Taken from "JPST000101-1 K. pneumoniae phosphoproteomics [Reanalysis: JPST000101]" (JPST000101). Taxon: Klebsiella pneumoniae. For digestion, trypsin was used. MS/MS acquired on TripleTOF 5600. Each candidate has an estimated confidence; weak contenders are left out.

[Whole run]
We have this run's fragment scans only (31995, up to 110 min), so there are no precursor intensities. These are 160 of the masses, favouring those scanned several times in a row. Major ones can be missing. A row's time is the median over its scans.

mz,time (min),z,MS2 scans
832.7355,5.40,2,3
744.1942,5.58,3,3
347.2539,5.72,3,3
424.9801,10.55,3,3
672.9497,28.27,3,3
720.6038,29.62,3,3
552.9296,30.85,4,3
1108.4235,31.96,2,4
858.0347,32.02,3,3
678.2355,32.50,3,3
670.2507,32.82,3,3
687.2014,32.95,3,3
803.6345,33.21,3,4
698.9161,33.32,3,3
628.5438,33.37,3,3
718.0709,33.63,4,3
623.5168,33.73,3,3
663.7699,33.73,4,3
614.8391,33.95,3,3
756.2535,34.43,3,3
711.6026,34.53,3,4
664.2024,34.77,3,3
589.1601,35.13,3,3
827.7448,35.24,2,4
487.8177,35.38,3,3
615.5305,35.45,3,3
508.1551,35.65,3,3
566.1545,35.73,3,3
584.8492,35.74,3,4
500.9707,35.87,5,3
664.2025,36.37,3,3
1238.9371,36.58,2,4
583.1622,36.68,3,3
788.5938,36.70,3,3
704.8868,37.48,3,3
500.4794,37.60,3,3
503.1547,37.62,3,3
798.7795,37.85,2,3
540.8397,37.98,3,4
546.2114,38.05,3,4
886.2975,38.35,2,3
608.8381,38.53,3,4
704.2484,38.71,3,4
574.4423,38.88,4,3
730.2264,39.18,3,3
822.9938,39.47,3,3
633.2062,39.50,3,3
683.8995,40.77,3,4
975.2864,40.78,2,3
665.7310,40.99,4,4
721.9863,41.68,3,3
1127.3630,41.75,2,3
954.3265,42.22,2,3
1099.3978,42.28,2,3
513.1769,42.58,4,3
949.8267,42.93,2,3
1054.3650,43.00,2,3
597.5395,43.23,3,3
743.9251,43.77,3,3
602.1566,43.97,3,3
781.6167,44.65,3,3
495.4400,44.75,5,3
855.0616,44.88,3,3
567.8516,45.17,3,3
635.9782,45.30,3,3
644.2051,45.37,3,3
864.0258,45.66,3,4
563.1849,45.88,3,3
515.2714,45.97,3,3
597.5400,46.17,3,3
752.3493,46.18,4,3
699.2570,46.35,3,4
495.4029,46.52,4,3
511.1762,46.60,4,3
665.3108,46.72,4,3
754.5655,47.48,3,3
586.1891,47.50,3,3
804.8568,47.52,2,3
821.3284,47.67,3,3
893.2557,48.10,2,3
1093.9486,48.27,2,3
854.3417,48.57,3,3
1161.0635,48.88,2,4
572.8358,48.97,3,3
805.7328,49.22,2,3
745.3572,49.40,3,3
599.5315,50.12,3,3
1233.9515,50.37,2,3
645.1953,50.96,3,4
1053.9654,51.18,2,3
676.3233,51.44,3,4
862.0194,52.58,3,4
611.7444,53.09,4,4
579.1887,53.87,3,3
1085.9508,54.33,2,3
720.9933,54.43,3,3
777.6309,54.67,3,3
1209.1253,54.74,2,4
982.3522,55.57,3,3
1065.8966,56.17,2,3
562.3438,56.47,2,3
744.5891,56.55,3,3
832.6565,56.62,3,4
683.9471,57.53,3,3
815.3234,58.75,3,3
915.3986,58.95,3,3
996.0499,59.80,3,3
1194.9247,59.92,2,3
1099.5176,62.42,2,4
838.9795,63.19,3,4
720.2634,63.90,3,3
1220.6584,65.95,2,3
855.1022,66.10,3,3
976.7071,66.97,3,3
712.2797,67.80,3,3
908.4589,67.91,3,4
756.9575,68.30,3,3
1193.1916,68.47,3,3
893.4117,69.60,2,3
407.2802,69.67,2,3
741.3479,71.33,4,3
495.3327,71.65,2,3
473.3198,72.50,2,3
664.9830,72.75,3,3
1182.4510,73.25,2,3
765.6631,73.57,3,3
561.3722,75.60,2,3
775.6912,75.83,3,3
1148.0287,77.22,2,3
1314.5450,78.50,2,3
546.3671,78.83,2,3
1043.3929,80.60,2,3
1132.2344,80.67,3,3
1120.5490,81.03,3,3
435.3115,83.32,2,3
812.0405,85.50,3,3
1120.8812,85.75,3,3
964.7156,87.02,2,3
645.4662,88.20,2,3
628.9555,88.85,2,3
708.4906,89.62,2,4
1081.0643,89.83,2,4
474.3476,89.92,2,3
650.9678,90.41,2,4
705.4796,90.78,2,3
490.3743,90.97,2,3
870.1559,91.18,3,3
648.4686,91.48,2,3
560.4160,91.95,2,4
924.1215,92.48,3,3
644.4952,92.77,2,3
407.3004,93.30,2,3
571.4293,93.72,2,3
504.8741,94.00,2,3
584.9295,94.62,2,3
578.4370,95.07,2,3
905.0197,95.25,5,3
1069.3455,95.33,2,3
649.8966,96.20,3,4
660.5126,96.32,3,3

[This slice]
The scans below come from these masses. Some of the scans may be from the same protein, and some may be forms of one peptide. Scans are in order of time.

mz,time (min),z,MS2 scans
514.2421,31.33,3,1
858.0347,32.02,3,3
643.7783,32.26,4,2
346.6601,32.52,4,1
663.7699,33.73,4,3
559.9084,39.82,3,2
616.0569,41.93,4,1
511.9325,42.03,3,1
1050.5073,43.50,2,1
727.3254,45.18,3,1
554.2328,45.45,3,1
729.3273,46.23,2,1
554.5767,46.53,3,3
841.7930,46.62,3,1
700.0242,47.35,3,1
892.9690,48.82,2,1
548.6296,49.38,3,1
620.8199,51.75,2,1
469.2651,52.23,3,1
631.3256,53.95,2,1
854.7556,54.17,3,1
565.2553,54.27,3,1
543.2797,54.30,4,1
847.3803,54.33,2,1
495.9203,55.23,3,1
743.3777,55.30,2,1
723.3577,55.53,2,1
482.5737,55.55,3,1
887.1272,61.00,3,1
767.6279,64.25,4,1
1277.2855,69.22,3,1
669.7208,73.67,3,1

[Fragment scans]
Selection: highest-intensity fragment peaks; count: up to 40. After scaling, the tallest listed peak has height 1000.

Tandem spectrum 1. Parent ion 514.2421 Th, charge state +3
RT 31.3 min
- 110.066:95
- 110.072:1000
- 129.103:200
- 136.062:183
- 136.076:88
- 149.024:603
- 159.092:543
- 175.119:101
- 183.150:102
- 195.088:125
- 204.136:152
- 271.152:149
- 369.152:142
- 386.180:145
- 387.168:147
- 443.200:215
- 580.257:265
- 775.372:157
Candidate peptides:
- RNN(deam)GHWDFTAHGK (probable)
Explained peaks:
- 110.072: immonium H
- 129.103: y1-H2O
- 159.092: immonium W
- 195.088: internal GH
- 204.136: y2
- 271.152: b2
- 369.152: b3-NH3
- 386.180: b3
- 443.200: b4
- 580.257: b5
- 775.372: y7

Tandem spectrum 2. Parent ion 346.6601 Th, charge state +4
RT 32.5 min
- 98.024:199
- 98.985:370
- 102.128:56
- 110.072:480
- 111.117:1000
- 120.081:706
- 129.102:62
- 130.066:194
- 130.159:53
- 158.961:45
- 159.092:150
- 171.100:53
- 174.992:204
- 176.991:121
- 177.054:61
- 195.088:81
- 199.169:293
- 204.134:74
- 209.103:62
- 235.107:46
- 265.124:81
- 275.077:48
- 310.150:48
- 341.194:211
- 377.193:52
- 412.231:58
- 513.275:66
Candidate peptides:
- NNGHWDFTAHGK (probable)
Explained peaks:
- 110.072: immonium H
- 120.081: immonium F
- 129.102: y1-H2O
- 159.092: immonium W
- 171.100: y3^2
- 204.134: y2
- 310.150: internal TAH
- 341.194: y3
- 412.231: y4
- 513.275: y5

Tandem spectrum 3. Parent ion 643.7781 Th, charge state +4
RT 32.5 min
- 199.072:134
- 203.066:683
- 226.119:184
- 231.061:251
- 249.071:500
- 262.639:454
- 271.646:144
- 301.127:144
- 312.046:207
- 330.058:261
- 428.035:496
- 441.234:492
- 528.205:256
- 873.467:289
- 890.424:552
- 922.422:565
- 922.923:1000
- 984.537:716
Candidate peptides:
- RFHTLSGGKPQM(ox)EGADDYTESDD (uncertain)
Explained peaks:
- 203.066: internal SD
- 226.119: internal PQ
- 231.061: y2-H2O
- 249.071: y2
- 262.639: b4-H2O^2
- 271.646: b4^2
- 441.234: b3
- 922.422: b17^2
- 922.923: b17^2 iso1
- 984.537: b9

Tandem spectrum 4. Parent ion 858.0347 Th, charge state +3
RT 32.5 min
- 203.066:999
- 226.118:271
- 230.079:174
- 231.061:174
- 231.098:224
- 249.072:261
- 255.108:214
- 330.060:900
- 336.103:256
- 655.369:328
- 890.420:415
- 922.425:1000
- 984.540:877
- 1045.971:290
Candidate peptides:
- RFHTLSGGKPQM(ox)EGADDYTESDD (uncertain)
Explained peaks:
- 203.066: internal SD
- 226.118: internal PQ
- 231.061: y2-H2O
- 231.098: internal TE
- 249.072: y2
- 336.103: y3
- 655.369: b5
- 922.425: b17^2
- 984.540: b9
- 1045.971: b19-NH3^2

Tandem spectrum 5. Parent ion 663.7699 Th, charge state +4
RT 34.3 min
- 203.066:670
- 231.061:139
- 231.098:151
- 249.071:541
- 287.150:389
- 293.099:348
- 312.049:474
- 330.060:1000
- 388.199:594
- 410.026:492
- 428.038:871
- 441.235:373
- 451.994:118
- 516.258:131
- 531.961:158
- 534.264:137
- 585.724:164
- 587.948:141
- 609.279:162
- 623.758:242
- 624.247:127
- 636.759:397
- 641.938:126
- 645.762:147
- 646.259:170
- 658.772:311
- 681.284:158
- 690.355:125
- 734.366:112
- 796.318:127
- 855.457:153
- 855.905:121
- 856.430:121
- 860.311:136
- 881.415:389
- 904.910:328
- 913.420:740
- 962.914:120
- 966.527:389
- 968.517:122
Candidate peptides:
- RFHTLS(ph)GGKPQM(ox)EGADDYTESDD (uncertain)
- RFHT(ph)LSGGKPQM(ox)EGADDYTESDD (outside chance)
The peaks do not settle the modification site.
Explained peaks (top candidate):
- 231.061: y2-H2O
- 249.071: y2
- 287.150: b2-NH3
- 441.235: b3
- 641.938: b17^3
- 734.366: b13-H3PO4^2
- 855.905: b16-H3PO4^2
- 904.910: b16^2
- 913.420: b17-H3PO4^2
- 966.527: b9-H3PO4

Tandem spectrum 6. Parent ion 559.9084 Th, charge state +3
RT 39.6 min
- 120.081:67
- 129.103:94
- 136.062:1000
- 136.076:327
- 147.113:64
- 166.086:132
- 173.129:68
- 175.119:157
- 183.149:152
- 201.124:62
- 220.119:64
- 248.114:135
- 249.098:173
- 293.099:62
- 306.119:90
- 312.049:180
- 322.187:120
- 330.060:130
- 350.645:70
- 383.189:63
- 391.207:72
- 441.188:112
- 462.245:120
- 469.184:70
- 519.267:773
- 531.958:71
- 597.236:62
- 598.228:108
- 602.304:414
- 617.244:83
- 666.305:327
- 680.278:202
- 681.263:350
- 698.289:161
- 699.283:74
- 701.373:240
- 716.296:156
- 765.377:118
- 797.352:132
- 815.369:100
Candidate peptides:
- QHGYETVVM(ox)GAS(ph)FR (secure)
Explained peaks:
- 120.081: immonium F
- 136.076: immonium Y
- 173.129: internal TV-CO
- 175.119: y1
- 201.124: internal TV
- 248.114: b2-H2O
- 249.098: b2-NH3
- 306.119: b3-NH3
- 322.187: y2
- 383.189: y7-H3PO4^2
- 391.207: y3-H3PO4
- 462.245: y4-H3PO4
- 469.184: b4-NH3
- 519.267: y5-H3PO4
- 597.236: b5-H2O
- 598.228: b5-NH3
- 617.244: y5
- 666.305: y6-H3PO4
- 698.289: b6-H2O
- 716.296: b6
- 765.377: y7-H3PO4
- 797.352: b7-H2O
- 815.369: b7

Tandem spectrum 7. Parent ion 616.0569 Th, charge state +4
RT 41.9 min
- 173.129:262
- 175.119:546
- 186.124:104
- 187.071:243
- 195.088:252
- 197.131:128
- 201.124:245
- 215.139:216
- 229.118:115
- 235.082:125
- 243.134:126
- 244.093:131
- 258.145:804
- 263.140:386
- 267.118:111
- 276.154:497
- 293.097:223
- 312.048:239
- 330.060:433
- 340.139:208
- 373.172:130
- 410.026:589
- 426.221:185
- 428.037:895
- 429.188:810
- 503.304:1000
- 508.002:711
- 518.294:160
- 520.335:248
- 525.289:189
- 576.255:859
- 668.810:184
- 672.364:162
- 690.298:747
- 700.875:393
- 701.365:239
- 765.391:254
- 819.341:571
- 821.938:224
Candidate peptides:
- HGYAFNELELGKREPVTEDEK (probable)
Explained peaks:
- 173.129: internal VT-CO
- 186.124: internal GK
- 195.088: b2
- 201.124: internal VT
- 215.139: internal EL-CO
- 243.134: internal EL
- 244.093: internal NE
- 258.145: y2-H2O
- 276.154: y2
- 340.139: b3-H2O
- 373.172: y3-H2O
- 429.188: b4
- 576.255: b5
- 690.298: b6
- 700.875: y12^2
- 765.391: y13^2
- 819.341: b7
- 821.938: y14^2

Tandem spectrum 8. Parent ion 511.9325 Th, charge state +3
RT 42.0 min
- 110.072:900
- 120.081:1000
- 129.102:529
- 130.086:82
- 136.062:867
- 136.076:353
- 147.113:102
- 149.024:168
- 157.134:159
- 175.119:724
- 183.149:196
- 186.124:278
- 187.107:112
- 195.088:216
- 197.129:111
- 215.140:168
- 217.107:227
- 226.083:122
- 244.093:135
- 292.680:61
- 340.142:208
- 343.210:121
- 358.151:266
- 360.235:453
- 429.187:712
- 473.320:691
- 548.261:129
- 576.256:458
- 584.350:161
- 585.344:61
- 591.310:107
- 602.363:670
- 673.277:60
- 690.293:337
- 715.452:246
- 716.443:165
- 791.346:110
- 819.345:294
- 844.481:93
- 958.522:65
Relative to scan 7, the neutral mass is about 927.42 Da lighter. Shared peaks include that scan's b2, b4, b5, b6 and b7.
Candidate peptides:
- HGYAFNELELGKR (secure)
Explained peaks:
- 110.072: immonium H
- 120.081: immonium F
- 136.076: immonium Y
- 175.119: y1
- 186.124: internal GK
- 195.088: b2
- 226.083: internal NE-H2O
- 244.093: internal NE
- 292.680: y5-H2O^2
- 340.142: b3-H2O
- 343.210: y3-NH3
- 358.151: b3
- 360.235: y3
- 429.187: b4
- 473.320: y4
- 548.261: a5
- 576.256: b5
- 584.350: y5-H2O
- 602.363: y5
- 673.277: b6-NH3
- 690.293: b6
- 715.452: y6
- 791.346: a7
- 819.345: b7
- 844.481: y7
- 958.522: y8

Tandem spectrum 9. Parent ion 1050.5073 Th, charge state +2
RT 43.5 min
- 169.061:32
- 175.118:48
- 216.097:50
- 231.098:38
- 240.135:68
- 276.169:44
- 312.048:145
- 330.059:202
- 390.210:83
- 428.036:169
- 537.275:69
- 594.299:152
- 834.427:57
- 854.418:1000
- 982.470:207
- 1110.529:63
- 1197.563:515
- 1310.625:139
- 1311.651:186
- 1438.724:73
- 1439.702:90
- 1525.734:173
Candidate peptides:
- GTVSTESGALSQQPYGFNTR (secure)
Explained peaks:
- 175.118: y1
- 216.097: internal SQ
- 231.098: internal TE
- 240.135: b3-H2O
- 276.169: y2
- 390.210: y3
- 537.275: y4
- 594.299: y5
- 854.418: y7
- 982.470: y8
- 1110.529: y9
- 1197.563: y10
- 1310.625: y11
- 1438.724: y13
- 1525.734: y14

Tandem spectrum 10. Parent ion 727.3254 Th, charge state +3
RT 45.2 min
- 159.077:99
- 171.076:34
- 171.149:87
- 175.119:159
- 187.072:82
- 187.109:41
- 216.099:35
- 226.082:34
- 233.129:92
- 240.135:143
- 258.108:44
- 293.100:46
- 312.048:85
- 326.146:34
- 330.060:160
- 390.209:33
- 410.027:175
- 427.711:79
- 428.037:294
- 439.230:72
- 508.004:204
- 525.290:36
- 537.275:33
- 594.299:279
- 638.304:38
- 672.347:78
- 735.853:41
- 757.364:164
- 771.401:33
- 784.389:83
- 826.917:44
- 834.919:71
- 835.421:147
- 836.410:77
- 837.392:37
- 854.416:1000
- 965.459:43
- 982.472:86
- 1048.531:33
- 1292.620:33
Relative to scan 9, this peptide measures about 79.95 Da heavier. Recurring here: that scan's y1, y3, y4, y5, y7 and y8.
Candidate peptides:
- GTVSTESGALS(ph)QQPYGFNTR (uncertain)
- GTVSTES(ph)GALSQQPYGFNTR (outside chance)
- GTVS(ph)TESGALSQQPYGFNTR (outside chance)
- GTVST(ph)ESGALSQQPYGFNTR (outside chance)
The peaks do not settle the modification site.
Explained peaks (top candidate):
- 159.077: b2
- 175.119: y1
- 187.109: internal VS
- 216.099: internal NT
- 240.135: b3-H2O
- 390.209: y3
- 427.711: y7^2
- 537.275: y4
- 594.299: y5
- 757.364: y6
- 836.410: y7-H2O
- 837.392: y7-NH3
- 854.416: y7
- 982.472: y8

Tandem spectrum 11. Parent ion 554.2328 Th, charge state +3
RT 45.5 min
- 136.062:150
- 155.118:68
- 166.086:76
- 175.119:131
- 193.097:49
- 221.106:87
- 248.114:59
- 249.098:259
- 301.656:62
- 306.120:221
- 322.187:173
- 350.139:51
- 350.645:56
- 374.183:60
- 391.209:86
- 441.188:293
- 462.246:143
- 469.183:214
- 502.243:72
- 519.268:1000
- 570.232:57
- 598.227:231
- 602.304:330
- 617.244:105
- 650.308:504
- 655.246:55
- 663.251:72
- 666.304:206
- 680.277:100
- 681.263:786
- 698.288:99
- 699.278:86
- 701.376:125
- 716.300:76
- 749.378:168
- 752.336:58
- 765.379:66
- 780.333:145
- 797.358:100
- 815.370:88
Compared with scan 6, this peptide measures about 17.03 Da lighter. Recurring here: scan 6's y1, y2 and y5. Moved by the same mass: that scan's b6 to 699.278.
Candidate peptides:
- (pyro)-QHGYETVVM(ox)GAS(ph)FR (secure)
Explained peaks:
- 175.119: y1
- 221.106: a2
- 249.098: b2
- 306.120: b3
- 322.187: y2
- 350.139: b6^2
- 391.209: y3-H3PO4
- 441.188: a4
- 462.246: y4-H3PO4
- 469.183: b4
- 519.268: y5-H3PO4
- 570.232: a5
- 598.227: b5
- 617.244: y5
- 666.304: y6-H3PO4
- 681.263: b6-H2O
- 698.288: y12-NH3^2
- 699.278: b6
- 780.333: b7-H2O

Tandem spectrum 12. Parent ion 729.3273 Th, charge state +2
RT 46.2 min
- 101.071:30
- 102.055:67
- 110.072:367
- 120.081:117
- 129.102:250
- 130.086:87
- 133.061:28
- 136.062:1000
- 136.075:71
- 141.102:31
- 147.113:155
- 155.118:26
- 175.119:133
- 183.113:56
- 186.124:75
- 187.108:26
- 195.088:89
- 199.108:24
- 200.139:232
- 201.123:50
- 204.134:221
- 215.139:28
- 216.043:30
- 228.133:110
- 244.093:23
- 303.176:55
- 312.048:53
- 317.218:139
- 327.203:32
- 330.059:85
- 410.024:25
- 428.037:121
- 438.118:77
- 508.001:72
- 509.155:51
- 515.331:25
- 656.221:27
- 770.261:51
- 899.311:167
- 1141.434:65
Candidate peptides:
- HGY(ph)AFNELELGK (secure)
Explained peaks:
- 102.055: immonium E
- 110.072: immonium H
- 120.081: immonium F
- 129.102: y1-H2O
- 130.086: y1-NH3
- 136.075: immonium Y
- 147.113: y1
- 186.124: y2-H2O
- 187.108: y2-NH3
- 195.088: b2
- 204.134: y2
- 216.043: immonium Y(ph)
- 317.218: y3
- 438.118: b3
- 509.155: b4
- 656.221: b5
- 770.261: b6
- 899.311: b7
- 1141.434: b9

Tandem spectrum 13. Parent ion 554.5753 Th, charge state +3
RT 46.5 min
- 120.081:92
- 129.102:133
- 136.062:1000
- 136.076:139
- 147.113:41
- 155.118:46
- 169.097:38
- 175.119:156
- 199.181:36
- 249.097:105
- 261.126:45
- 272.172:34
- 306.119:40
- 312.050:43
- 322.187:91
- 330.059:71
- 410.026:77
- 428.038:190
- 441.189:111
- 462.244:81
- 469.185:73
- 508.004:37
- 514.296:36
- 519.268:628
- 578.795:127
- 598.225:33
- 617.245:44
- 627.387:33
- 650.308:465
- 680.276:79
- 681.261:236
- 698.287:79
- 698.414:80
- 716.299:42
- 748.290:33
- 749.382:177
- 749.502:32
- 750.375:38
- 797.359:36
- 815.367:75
Against scan 6, the neutral mass is about 16.00 Da lighter. Shared peaks include that scan's b6, b7, y1, y2 and y5.
Candidate peptides:
- QHGYETVVMGAS(ph)FR (secure)
Explained peaks:
- 120.081: immonium F
- 136.076: immonium Y
- 175.119: y1
- 249.097: b2-NH3
- 306.119: b3-NH3
- 322.187: y2
- 462.244: y4-H3PO4
- 469.185: b4-NH3
- 519.268: y5-H3PO4
- 598.225: b5-NH3
- 617.245: y5
- 650.308: y6-H3PO4
- 698.287: b6-H2O
- 716.299: b6
- 748.290: y6
- 749.382: y7-H3PO4
- 797.359: b7-H2O
- 815.367: b7

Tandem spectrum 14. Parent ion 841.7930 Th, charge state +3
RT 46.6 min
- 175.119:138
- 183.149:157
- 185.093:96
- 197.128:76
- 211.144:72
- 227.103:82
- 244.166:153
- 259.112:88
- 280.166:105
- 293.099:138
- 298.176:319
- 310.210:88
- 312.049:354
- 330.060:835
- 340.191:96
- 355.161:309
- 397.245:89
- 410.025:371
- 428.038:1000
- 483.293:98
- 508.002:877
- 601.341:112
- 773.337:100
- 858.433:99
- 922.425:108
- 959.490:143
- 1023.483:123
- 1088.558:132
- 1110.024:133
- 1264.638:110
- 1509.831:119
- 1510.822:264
Candidate peptides:
- LPEQPLSGKPVLIQTSSM(ox)GAIGGAR (probable)
Explained peaks:
- 175.119: y1
- 183.149: a2
- 211.144: b2
- 340.191: b3
- 601.341: y7
- 922.425: y10
- 959.490: y11-CH4SO
- 1023.483: y11
- 1264.638: y13
- 1509.831: y16-CH4SO

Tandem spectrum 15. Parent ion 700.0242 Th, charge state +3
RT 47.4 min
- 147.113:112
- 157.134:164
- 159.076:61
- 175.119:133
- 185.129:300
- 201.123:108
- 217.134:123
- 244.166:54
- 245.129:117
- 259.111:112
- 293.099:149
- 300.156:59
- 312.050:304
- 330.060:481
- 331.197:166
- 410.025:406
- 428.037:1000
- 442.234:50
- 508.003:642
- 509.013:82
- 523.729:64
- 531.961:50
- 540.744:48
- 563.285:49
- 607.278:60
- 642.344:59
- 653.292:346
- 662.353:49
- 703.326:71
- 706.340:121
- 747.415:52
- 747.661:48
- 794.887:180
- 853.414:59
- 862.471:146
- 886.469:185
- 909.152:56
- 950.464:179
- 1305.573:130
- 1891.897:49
Candidate peptides:
- KFTGEVSLTGQPFVM(ox)EPSK (probable)
Explained peaks:
- 147.113: y1
- 331.197: y3
- 442.234: y4-H2O
- 563.285: b5
- 607.278: y5
- 642.344: y6-CH4SO
- 662.353: b6
- 706.340: y6
- 853.414: y7
- 862.471: b8
- 886.469: y8-CH4SO
- 950.464: y8

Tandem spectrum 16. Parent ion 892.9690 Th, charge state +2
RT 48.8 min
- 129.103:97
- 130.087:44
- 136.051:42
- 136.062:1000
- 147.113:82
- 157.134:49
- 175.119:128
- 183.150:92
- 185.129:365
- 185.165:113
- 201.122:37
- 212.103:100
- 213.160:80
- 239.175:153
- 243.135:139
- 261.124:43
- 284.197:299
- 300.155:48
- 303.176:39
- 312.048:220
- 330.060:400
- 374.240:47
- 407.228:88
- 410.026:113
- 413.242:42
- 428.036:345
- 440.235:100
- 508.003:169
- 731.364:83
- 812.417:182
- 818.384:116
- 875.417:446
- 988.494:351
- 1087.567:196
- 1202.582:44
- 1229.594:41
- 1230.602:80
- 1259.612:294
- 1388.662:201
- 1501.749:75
Candidate peptides:
- IAVLEGDVLGSYQHGAR (secure)
Explained peaks:
- 157.134: a2
- 175.119: y1
- 185.129: b2
- 185.165: internal VL-CO
- 213.160: internal VL
- 243.135: internal LE
- 284.197: b3
- 300.155: internal LEG
- 303.176: y3
- 413.242: internal AVLE
- 440.235: y4
- 731.364: y6
- 818.384: y7
- 875.417: y8
- 988.494: y9
- 1087.567: y10
- 1202.582: y11
- 1259.612: y12
- 1388.662: y13
- 1501.749: y14

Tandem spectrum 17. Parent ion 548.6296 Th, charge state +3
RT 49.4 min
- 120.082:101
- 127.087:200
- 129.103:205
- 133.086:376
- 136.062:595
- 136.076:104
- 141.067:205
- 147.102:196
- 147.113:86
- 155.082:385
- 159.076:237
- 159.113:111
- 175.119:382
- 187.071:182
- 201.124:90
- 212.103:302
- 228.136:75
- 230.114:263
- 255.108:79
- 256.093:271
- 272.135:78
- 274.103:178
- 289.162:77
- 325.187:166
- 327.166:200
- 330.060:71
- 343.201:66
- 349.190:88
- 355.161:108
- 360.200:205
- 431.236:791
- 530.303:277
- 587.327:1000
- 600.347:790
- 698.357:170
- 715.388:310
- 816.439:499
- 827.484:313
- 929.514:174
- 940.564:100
Candidate peptides:
- ADSVASALITQGVAANR (secure)
Explained peaks:
- 159.076: a2
- 175.119: y1
- 187.071: b2
- 212.103: internal TQ-H2O
- 228.136: internal GVA
- 230.114: internal TQ
- 256.093: b3-H2O
- 272.135: y2-NH3
- 274.103: b3
- 289.162: y2
- 325.187: internal ITQ-H2O
- 343.201: internal ITQ
- 355.161: b4-H2O
- 360.200: y3
- 431.236: y4
- 530.303: y5
- 587.327: y6
- 698.357: y7-NH3
- 715.388: y7
- 816.439: y8
- 929.514: y9

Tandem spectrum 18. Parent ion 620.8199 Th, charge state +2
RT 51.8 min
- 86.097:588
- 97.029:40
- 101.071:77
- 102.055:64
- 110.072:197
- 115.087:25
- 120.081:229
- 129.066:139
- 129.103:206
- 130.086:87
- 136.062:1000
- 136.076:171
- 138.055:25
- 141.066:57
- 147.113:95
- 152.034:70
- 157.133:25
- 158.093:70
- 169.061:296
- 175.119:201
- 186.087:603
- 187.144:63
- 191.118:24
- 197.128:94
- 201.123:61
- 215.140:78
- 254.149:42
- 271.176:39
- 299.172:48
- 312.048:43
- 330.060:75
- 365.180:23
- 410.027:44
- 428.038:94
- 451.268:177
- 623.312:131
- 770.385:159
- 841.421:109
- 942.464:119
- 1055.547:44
Candidate peptides:
- GQLTAFGDYIR (secure)
Explained peaks:
- 86.097: immonium L/I
- 101.071: immonium Q
- 120.081: immonium F
- 136.076: immonium Y
- 158.093: a2
- 169.061: b2-NH3
- 175.119: y1
- 186.087: b2
- 187.144: internal LT-CO
- 197.128: internal LT-H2O
- 215.140: internal LT
- 271.176: a3
- 299.172: b3
- 451.268: y3
- 623.312: y5
- 770.385: y6
- 841.421: y7
- 942.464: y8
- 1055.547: y9

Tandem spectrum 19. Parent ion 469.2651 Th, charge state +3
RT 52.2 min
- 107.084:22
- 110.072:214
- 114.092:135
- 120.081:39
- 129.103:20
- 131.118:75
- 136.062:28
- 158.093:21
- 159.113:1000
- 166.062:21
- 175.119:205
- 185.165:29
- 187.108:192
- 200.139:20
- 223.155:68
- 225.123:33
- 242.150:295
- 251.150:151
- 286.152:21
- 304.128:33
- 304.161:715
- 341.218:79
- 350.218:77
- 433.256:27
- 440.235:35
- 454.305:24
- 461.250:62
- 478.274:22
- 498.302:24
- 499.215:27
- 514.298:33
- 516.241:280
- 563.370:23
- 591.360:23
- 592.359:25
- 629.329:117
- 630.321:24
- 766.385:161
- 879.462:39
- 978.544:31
Candidate peptides:
- SVLQVLHIPDER (secure)
Explained peaks:
- 110.072: immonium H
- 158.093: y1-NH3
- 159.113: a2
- 175.119: y1
- 187.108: b2
- 223.155: internal LH-CO
- 242.150: internal LQ
- 251.150: internal LH
- 286.152: y2-H2O
- 304.161: y2
- 341.218: internal VLQ
- 350.218: internal VLH
- 440.235: y7^2
- 454.305: internal LQVL
- 478.274: internal QVLH
- 499.215: y4-NH3
- 516.241: y4
- 629.329: y5
- 766.385: y6
- 879.462: y7
- 978.544: y8

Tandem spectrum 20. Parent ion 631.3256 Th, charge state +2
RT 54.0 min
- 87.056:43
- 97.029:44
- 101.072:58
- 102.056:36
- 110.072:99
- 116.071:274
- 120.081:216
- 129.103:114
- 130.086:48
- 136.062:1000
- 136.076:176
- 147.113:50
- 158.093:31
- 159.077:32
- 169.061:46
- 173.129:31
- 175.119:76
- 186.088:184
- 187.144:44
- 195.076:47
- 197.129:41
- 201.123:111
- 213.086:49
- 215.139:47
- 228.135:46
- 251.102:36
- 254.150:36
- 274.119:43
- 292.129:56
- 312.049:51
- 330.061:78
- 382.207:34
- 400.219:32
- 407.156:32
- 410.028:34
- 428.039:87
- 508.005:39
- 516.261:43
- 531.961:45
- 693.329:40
Candidate peptides:
- ANITLDYQLNP (probable)
Explained peaks:
- 87.056: immonium N
- 101.072: immonium Q
- 116.071: y1
- 136.076: immonium Y
- 158.093: a2
- 169.061: b2-NH3
- 186.088: b2
- 213.086: y2-NH3
- 382.207: b4-H2O
- 400.219: b4
- 407.156: internal DYQ

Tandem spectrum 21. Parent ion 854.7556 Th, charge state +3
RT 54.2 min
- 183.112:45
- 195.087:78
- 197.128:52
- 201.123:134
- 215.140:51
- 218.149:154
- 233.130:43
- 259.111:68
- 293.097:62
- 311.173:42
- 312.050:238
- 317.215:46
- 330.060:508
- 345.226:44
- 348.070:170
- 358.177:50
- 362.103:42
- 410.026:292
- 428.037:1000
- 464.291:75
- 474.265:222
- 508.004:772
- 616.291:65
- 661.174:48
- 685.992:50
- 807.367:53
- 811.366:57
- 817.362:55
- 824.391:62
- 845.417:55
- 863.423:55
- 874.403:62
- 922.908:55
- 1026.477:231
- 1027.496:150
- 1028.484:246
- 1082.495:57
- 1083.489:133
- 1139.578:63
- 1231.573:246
Candidate peptides:
- TKIEGNYGYILEVNC(cam)QTDFVAK (probable)
Explained peaks:
- 201.123: y2-NH3
- 218.149: y2
- 317.215: y3
- 464.291: y4
- 845.417: b8-H2O
- 863.423: b8
- 1026.477: b9
- 1082.495: y9
- 1139.578: b10

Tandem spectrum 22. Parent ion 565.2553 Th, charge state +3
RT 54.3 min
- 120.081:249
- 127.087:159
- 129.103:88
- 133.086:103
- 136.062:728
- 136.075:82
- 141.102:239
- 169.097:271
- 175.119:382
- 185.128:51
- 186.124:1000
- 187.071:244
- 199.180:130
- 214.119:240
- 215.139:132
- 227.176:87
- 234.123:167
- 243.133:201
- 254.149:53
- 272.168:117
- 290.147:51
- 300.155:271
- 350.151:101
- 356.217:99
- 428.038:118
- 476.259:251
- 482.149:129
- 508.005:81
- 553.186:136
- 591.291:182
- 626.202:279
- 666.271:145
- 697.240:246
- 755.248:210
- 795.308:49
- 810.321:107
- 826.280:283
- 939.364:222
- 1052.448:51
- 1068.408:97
Candidate peptides:
- NVGEILELAGC(gsh)DR (probable)
Explained peaks:
- 175.119: y1
- 186.124: a2
- 214.119: b2
- 290.147: y2
- 300.155: internal GEI
- 356.217: internal EIL
- 755.248: y4
- 826.280: y5
- 939.364: y6
- 1068.408: y7

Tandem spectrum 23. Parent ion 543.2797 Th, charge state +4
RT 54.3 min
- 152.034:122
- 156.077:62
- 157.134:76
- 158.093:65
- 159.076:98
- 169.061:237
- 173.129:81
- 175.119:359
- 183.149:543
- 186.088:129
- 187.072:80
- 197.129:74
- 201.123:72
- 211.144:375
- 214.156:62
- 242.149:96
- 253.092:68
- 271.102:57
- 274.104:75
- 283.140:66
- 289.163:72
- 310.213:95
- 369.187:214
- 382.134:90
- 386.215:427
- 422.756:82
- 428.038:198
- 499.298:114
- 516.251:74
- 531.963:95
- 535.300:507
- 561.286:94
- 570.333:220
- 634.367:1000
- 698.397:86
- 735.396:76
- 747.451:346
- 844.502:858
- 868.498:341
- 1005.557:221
Candidate peptides:
- GQDASIEHDIVHGLQALPNR (secure)
Explained peaks:
- 158.093: a2
- 169.061: b2-NH3
- 175.119: y1
- 186.088: b2
- 274.104: internal DAS
- 289.163: y2
- 369.187: y3-NH3
- 382.134: internal EHD
- 386.215: y3
- 499.298: y4
- 570.333: y5
- 698.397: y6
- 735.396: y13^2
- 868.498: y8
- 1005.557: y9

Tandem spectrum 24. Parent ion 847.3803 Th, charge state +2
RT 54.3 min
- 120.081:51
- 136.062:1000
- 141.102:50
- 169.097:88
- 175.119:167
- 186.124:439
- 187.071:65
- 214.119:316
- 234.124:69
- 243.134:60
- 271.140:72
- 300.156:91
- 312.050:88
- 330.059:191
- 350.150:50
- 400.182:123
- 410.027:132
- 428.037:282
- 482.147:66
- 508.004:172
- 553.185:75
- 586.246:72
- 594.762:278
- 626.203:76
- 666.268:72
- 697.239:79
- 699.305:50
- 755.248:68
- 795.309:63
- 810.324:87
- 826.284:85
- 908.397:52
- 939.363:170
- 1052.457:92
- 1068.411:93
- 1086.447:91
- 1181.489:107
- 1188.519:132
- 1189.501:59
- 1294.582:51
The same neutral mass as scan 22, at another charge and at about the same time. Shared peaks include that scan's b2, y1, y4, y5, y6 and y7.
Candidate peptides:
- NVGEILELAGC(gsh)DR (probable)
Explained peaks:
- 175.119: y1
- 186.124: a2
- 214.119: b2
- 271.140: b3
- 300.156: internal GEI
- 400.182: b4
- 755.248: y4
- 826.284: y5
- 939.363: y6
- 1068.411: y7
- 1181.489: y8
- 1294.582: y9

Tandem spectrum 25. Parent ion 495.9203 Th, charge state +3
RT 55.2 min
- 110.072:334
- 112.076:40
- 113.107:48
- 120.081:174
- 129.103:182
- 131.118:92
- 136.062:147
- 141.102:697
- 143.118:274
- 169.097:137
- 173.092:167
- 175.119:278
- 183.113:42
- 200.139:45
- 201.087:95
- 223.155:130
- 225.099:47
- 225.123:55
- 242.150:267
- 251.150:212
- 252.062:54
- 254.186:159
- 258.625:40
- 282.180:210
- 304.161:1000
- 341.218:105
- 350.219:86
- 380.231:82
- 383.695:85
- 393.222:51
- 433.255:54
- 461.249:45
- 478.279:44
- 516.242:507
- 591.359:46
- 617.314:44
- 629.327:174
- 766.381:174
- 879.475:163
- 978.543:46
Relative to scan 19, this peptide measures about 79.97 Da heavier. The peaks in common include scan 19's y1, y2, y4, y5, y6, y7 and y8.
Candidate peptides:
- S(ph)VLQVLHIPDER (secure)
Explained peaks:
- 110.072: immonium H
- 169.097: b2-H3PO4
- 175.119: y1
- 223.155: internal LH-CO
- 242.150: internal LQ
- 251.150: internal LH
- 258.625: y4^2
- 282.180: b3-H3PO4
- 304.161: y2
- 341.218: internal VLQ
- 350.219: internal VLH
- 380.231: b7-H3PO4^2
- 383.695: y6^2
- 478.279: internal QVLH
- 516.242: y4
- 629.327: y5
- 766.381: y6
- 879.475: y7
- 978.543: y8

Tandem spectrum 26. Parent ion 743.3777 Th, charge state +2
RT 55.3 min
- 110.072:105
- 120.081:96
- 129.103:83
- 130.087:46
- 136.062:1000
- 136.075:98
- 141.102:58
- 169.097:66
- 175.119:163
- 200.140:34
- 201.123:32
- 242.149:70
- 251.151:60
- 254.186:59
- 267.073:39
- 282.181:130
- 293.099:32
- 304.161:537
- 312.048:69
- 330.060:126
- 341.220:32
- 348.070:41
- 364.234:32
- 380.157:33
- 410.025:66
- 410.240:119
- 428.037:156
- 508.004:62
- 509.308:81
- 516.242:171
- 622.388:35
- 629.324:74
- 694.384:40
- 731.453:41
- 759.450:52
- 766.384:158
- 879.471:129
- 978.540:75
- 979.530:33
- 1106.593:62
Same neutral mass as scan 25, in a different charge state and at about the same time. Shared peaks include scan 25's y1, y2, y4, y5, y6, y7 and y8.
Candidate peptides:
- S(ph)VLQVLHIPDER (secure)
Explained peaks:
- 110.072: immonium H
- 169.097: b2-H3PO4
- 175.119: y1
- 242.149: internal LQ
- 251.151: internal LH
- 267.073: b2
- 282.181: b3-H3PO4
- 304.161: y2
- 341.220: internal VLQ
- 364.234: internal LHI
- 380.157: b3
- 410.240: b4-H3PO4
- 509.308: b5-H3PO4
- 516.242: y4
- 622.388: b6-H3PO4
- 629.324: y5
- 694.384: p-H3PO4^2
- 759.450: b7-H3PO4
- 766.384: y6
- 879.471: y7
- 978.540: y8
- 1106.593: y9

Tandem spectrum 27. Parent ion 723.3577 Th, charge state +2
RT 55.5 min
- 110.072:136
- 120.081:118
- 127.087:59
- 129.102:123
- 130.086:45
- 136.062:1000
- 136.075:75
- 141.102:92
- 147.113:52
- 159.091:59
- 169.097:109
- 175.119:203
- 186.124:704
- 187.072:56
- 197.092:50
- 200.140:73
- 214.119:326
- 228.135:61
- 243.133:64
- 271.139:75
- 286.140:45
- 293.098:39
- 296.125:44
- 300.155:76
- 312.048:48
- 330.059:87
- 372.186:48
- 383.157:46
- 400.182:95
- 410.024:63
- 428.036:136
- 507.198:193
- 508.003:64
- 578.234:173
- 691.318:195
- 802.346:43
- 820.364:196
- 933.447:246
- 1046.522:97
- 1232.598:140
Compared with scan 22, this peptide measures about 248.04 Da lighter. Shared peaks include that scan's b2 and y1. Moved by the same mass: scan 22's y4 to 507.198, y5 to 578.234, y6 to 691.318, y7 to 820.364.
Candidate peptides:
- NVGEILELAGC(cam)DR (secure)
Explained peaks:
- 175.119: y1
- 186.124: a2
- 187.072: internal GE
- 197.092: b2-NH3
- 214.119: b2
- 243.133: internal EI
- 271.139: b3
- 286.140: internal VGE
- 300.155: internal GEI
- 372.186: a4
- 383.157: b4-NH3
- 400.182: b4
- 507.198: y4
- 578.234: y5
- 691.318: y6
- 802.346: y7-H2O
- 820.364: y7
- 933.447: y8
- 1046.522: y9
- 1232.598: y11

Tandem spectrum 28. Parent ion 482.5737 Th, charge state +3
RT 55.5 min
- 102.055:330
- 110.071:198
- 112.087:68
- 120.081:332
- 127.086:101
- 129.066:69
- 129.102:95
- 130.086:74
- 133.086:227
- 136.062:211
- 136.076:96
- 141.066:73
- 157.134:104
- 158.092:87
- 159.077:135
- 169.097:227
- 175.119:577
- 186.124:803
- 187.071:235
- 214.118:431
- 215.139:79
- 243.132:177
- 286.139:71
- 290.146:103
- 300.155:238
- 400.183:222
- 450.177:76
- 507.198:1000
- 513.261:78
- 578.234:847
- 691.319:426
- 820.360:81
The same neutral mass as scan 27, in a different charge state and at about the same time. The peaks in common include that scan's b2, b4, y1, y4, y5, y6 and y7.
Candidate peptides:
- NVGEILELAGC(cam)DR (secure)
Explained peaks:
- 102.055: immonium E
- 112.087: immonium R-NH3
- 129.066: internal AG
- 158.092: y1-NH3
- 159.077: internal GE-CO
- 175.119: y1
- 186.124: a2
- 187.071: internal GE
- 214.118: b2
- 215.139: internal EI-CO
- 243.132: internal EI
- 286.139: internal VGE
- 290.146: y2
- 300.155: internal GEI
- 400.183: b4
- 450.177: y3
- 507.198: y4
- 578.234: y5
- 691.319: y6
- 820.360: y7

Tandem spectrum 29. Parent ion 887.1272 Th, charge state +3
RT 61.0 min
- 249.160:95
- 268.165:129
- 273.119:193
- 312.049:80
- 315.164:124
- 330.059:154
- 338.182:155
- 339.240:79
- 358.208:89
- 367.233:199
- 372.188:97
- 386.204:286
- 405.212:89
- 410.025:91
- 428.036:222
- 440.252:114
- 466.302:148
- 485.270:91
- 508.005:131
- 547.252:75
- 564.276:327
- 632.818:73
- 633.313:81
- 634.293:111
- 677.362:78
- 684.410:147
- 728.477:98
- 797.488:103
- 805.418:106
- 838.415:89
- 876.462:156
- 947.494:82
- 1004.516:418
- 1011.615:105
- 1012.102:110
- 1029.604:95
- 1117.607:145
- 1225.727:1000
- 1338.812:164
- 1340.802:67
Candidate peptides:
- LYQPQDATTNPSLILGAAQIPEYR (probable)
Explained peaks:
- 249.160: a2
- 338.182: y2
- 405.212: b3
- 547.252: y4-NH3
- 564.276: y4
- 677.362: y5
- 805.418: y6
- 876.462: y7
- 947.494: y8
- 1004.516: y9
- 1117.607: y10

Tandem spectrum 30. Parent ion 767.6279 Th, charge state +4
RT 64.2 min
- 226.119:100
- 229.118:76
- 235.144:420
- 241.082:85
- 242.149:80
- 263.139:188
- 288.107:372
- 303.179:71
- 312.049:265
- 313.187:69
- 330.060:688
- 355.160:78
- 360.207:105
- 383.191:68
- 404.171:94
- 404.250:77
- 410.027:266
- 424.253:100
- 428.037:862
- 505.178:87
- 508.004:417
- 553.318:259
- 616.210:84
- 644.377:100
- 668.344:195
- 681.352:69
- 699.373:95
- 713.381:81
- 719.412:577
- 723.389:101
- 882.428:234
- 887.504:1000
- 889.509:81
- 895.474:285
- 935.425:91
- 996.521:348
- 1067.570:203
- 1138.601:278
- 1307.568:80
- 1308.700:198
Candidate peptides:
- IVDDM(ox)FETMYAEKGIGLAATQVDIHQR (uncertain)
- IVDDMFETM(ox)YAEKGIGLAATQVDIHQR (uncertain)
The peaks do not settle the modification site.
Explained peaks (top candidate):
- 242.149: internal GLA
- 303.179: y2
- 313.187: internal GLAA
- 553.318: y4
- 668.344: y5
- 895.474: y7
- 996.521: y8
- 1067.570: y9
- 1138.601: y10
- 1308.700: y12

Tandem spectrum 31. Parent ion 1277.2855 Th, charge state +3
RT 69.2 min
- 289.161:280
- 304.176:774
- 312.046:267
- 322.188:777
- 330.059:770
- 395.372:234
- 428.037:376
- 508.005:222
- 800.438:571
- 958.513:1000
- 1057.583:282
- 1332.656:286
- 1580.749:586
Candidate peptides:
- AIHPQYLAQQISHFADEDAIFTC(cam)DVGTPTVWAAR picked at isotope +1 (uncertain)
Explained peaks:
- 304.176: b3-H2O
- 322.188: b3
- 800.438: y7
- 958.513: y9
- 1057.583: y10
- 1332.656: y12
- 1580.749: y14

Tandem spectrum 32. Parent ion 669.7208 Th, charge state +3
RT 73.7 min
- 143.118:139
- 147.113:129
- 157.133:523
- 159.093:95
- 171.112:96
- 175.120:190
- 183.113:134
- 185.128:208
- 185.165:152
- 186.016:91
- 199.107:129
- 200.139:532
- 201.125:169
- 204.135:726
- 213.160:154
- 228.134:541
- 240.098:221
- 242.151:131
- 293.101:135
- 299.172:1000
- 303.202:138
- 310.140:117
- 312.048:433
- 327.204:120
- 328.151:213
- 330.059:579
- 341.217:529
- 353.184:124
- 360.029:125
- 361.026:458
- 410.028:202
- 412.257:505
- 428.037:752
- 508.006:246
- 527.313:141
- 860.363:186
Candidate peptides:
- AINLLPTEIEQLQQLVGK (probable)
Explained peaks:
- 147.113: y1
- 157.133: a2
- 185.128: b2
- 204.135: y2
- 299.172: b3
- 303.202: y3
- 310.140: internal PTE-H2O
- 328.151: internal PTE
- 341.217: internal INL
- 412.257: b4

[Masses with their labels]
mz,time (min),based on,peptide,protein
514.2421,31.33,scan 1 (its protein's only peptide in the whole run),RNN(deam)GHWDFTAHGK,Tellurium resistance protein TerD (A0A8B0SUU9) (rests on one peptide)
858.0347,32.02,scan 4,RFHTLSGGKPQM(ox)EGADDYTESDD (uncertain),"yifE, if the peptide is right"
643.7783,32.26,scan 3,RFHTLSGGKPQM(ox)EGADDYTESDD (uncertain),"yifE, if the peptide is right"
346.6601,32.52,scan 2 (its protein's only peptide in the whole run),NNGHWDFTAHGK,Tellurium resistance protein TerD (A0A8B0SUU9) (rests on one peptide)
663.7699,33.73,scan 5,RFHTLS(ph)GGKPQM(ox)EGADDYTESDD (site uncertain),yifE
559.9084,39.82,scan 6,QHGYETVVM(ox)GAS(ph)FR,talB
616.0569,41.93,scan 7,HGYAFNELELGKREPVTEDEK,yifE
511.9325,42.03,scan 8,HGYAFNELELGKR,yifE
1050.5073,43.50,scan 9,GTVSTESGALSQQPYGFNTR,osmC
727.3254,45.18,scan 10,GTVSTESGALS(ph)QQPYGFNTR (site uncertain),osmC
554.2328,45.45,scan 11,(pyro)-QHGYETVVM(ox)GAS(ph)FR,talB
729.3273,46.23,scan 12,HGY(ph)AFNELELGK,yifE
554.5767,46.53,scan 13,QHGYETVVMGAS(ph)FR,talB
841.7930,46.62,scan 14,LPEQPLSGKPVLIQTSSM(ox)GAIGGAR,azr
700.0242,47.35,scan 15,KFTGEVSLTGQPFVM(ox)EPSK,tsf
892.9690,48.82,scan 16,IAVLEGDVLGSYQHGAR,tsf
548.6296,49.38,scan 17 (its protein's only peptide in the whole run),ADSVASALITQGVAANR,yiaD (rests on one peptide)
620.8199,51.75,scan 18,GQLTAFGDYIR,azr
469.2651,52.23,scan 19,SVLQVLHIPDER,def
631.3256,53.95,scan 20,ANITLDYQLNP,osmC
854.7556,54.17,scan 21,TKIEGNYGYILEVNC(cam)QTDFVAK,tsf
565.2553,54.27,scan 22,NVGEILELAGC(gsh)DR,talB
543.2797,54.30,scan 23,GQDASIEHDIVHGLQALPNR,Glutamine--fructose-6-phosphate aminotransferase [isomerizing] (A0A378CMI3)
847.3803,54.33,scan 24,NVGEILELAGC(gsh)DR,talB
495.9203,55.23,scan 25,S(ph)VLQVLHIPDER,def
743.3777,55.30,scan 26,S(ph)VLQVLHIPDER,def
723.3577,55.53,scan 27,NVGEILELAGC(cam)DR,talB
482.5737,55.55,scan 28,NVGEILELAGC(cam)DR,talB
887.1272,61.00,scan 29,LYQPQDATTNPSLILGAAQIPEYR,talB
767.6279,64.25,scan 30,IVDDM(ox)FETMYAEKGIGLAATQVDIHQR (site uncertain),def
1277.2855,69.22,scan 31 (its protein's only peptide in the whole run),AIHPQYLAQQISHFADEDAIFTC(cam)DVGTPTVWAAR picked at isotope +1 (uncertain),"poxB, if the peptide is right (rests on one peptide)"
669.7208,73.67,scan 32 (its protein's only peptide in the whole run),AINLLPTEIEQLQQLVGK,Putative PTS permease (A0A2X3E6E9) (rests on one peptide)

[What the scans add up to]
- Scans 1 and 2: 2 peptides of Tellurium resistance protein TerD (A0A8B0SUU9). These scans cover residues 48-60 of its 133 residues.
- Scans 5, 7, 8 and 12: 4 peptides of Macrodomain Ori protein (yifE, A6TGF3). These scans cover residues 38-58 and 90-112 of its 112 residues. Scans 3 and 4 may belong here too.
- Scans 6, 11, 13, 22, 24, 27, 28 and 29: 3 peptides of Transaldolase (talB, A6T4E8). These scans cover residues 26-49 and 215-241 of its 317 residues.
- Scans 9, 10 and 20: 2 peptides of Osmotically inducible protein C (osmC, A0ABD7NVA1). These scans cover residues 20-39 and 133-143 of its 143 residues.
- Scans 14 and 18: 2 peptides of Quinone reductase (azr, A0ABD7NU11). These scans cover residues 101-125 and 174-184 of its 188 residues.
- Scans 15, 16 and 21: 3 peptides of Elongation factor Ts (tsf, A6T4X2). These scans cover residues 64-85, 135-151 and 222-240 of its 283 residues.
- Scans 19, 25, 26 and 30: 2 peptides of Peptide deformylase (def, A0A6H0A7V7). These scans cover residues 2-13 and 31-57 of its 169 residues.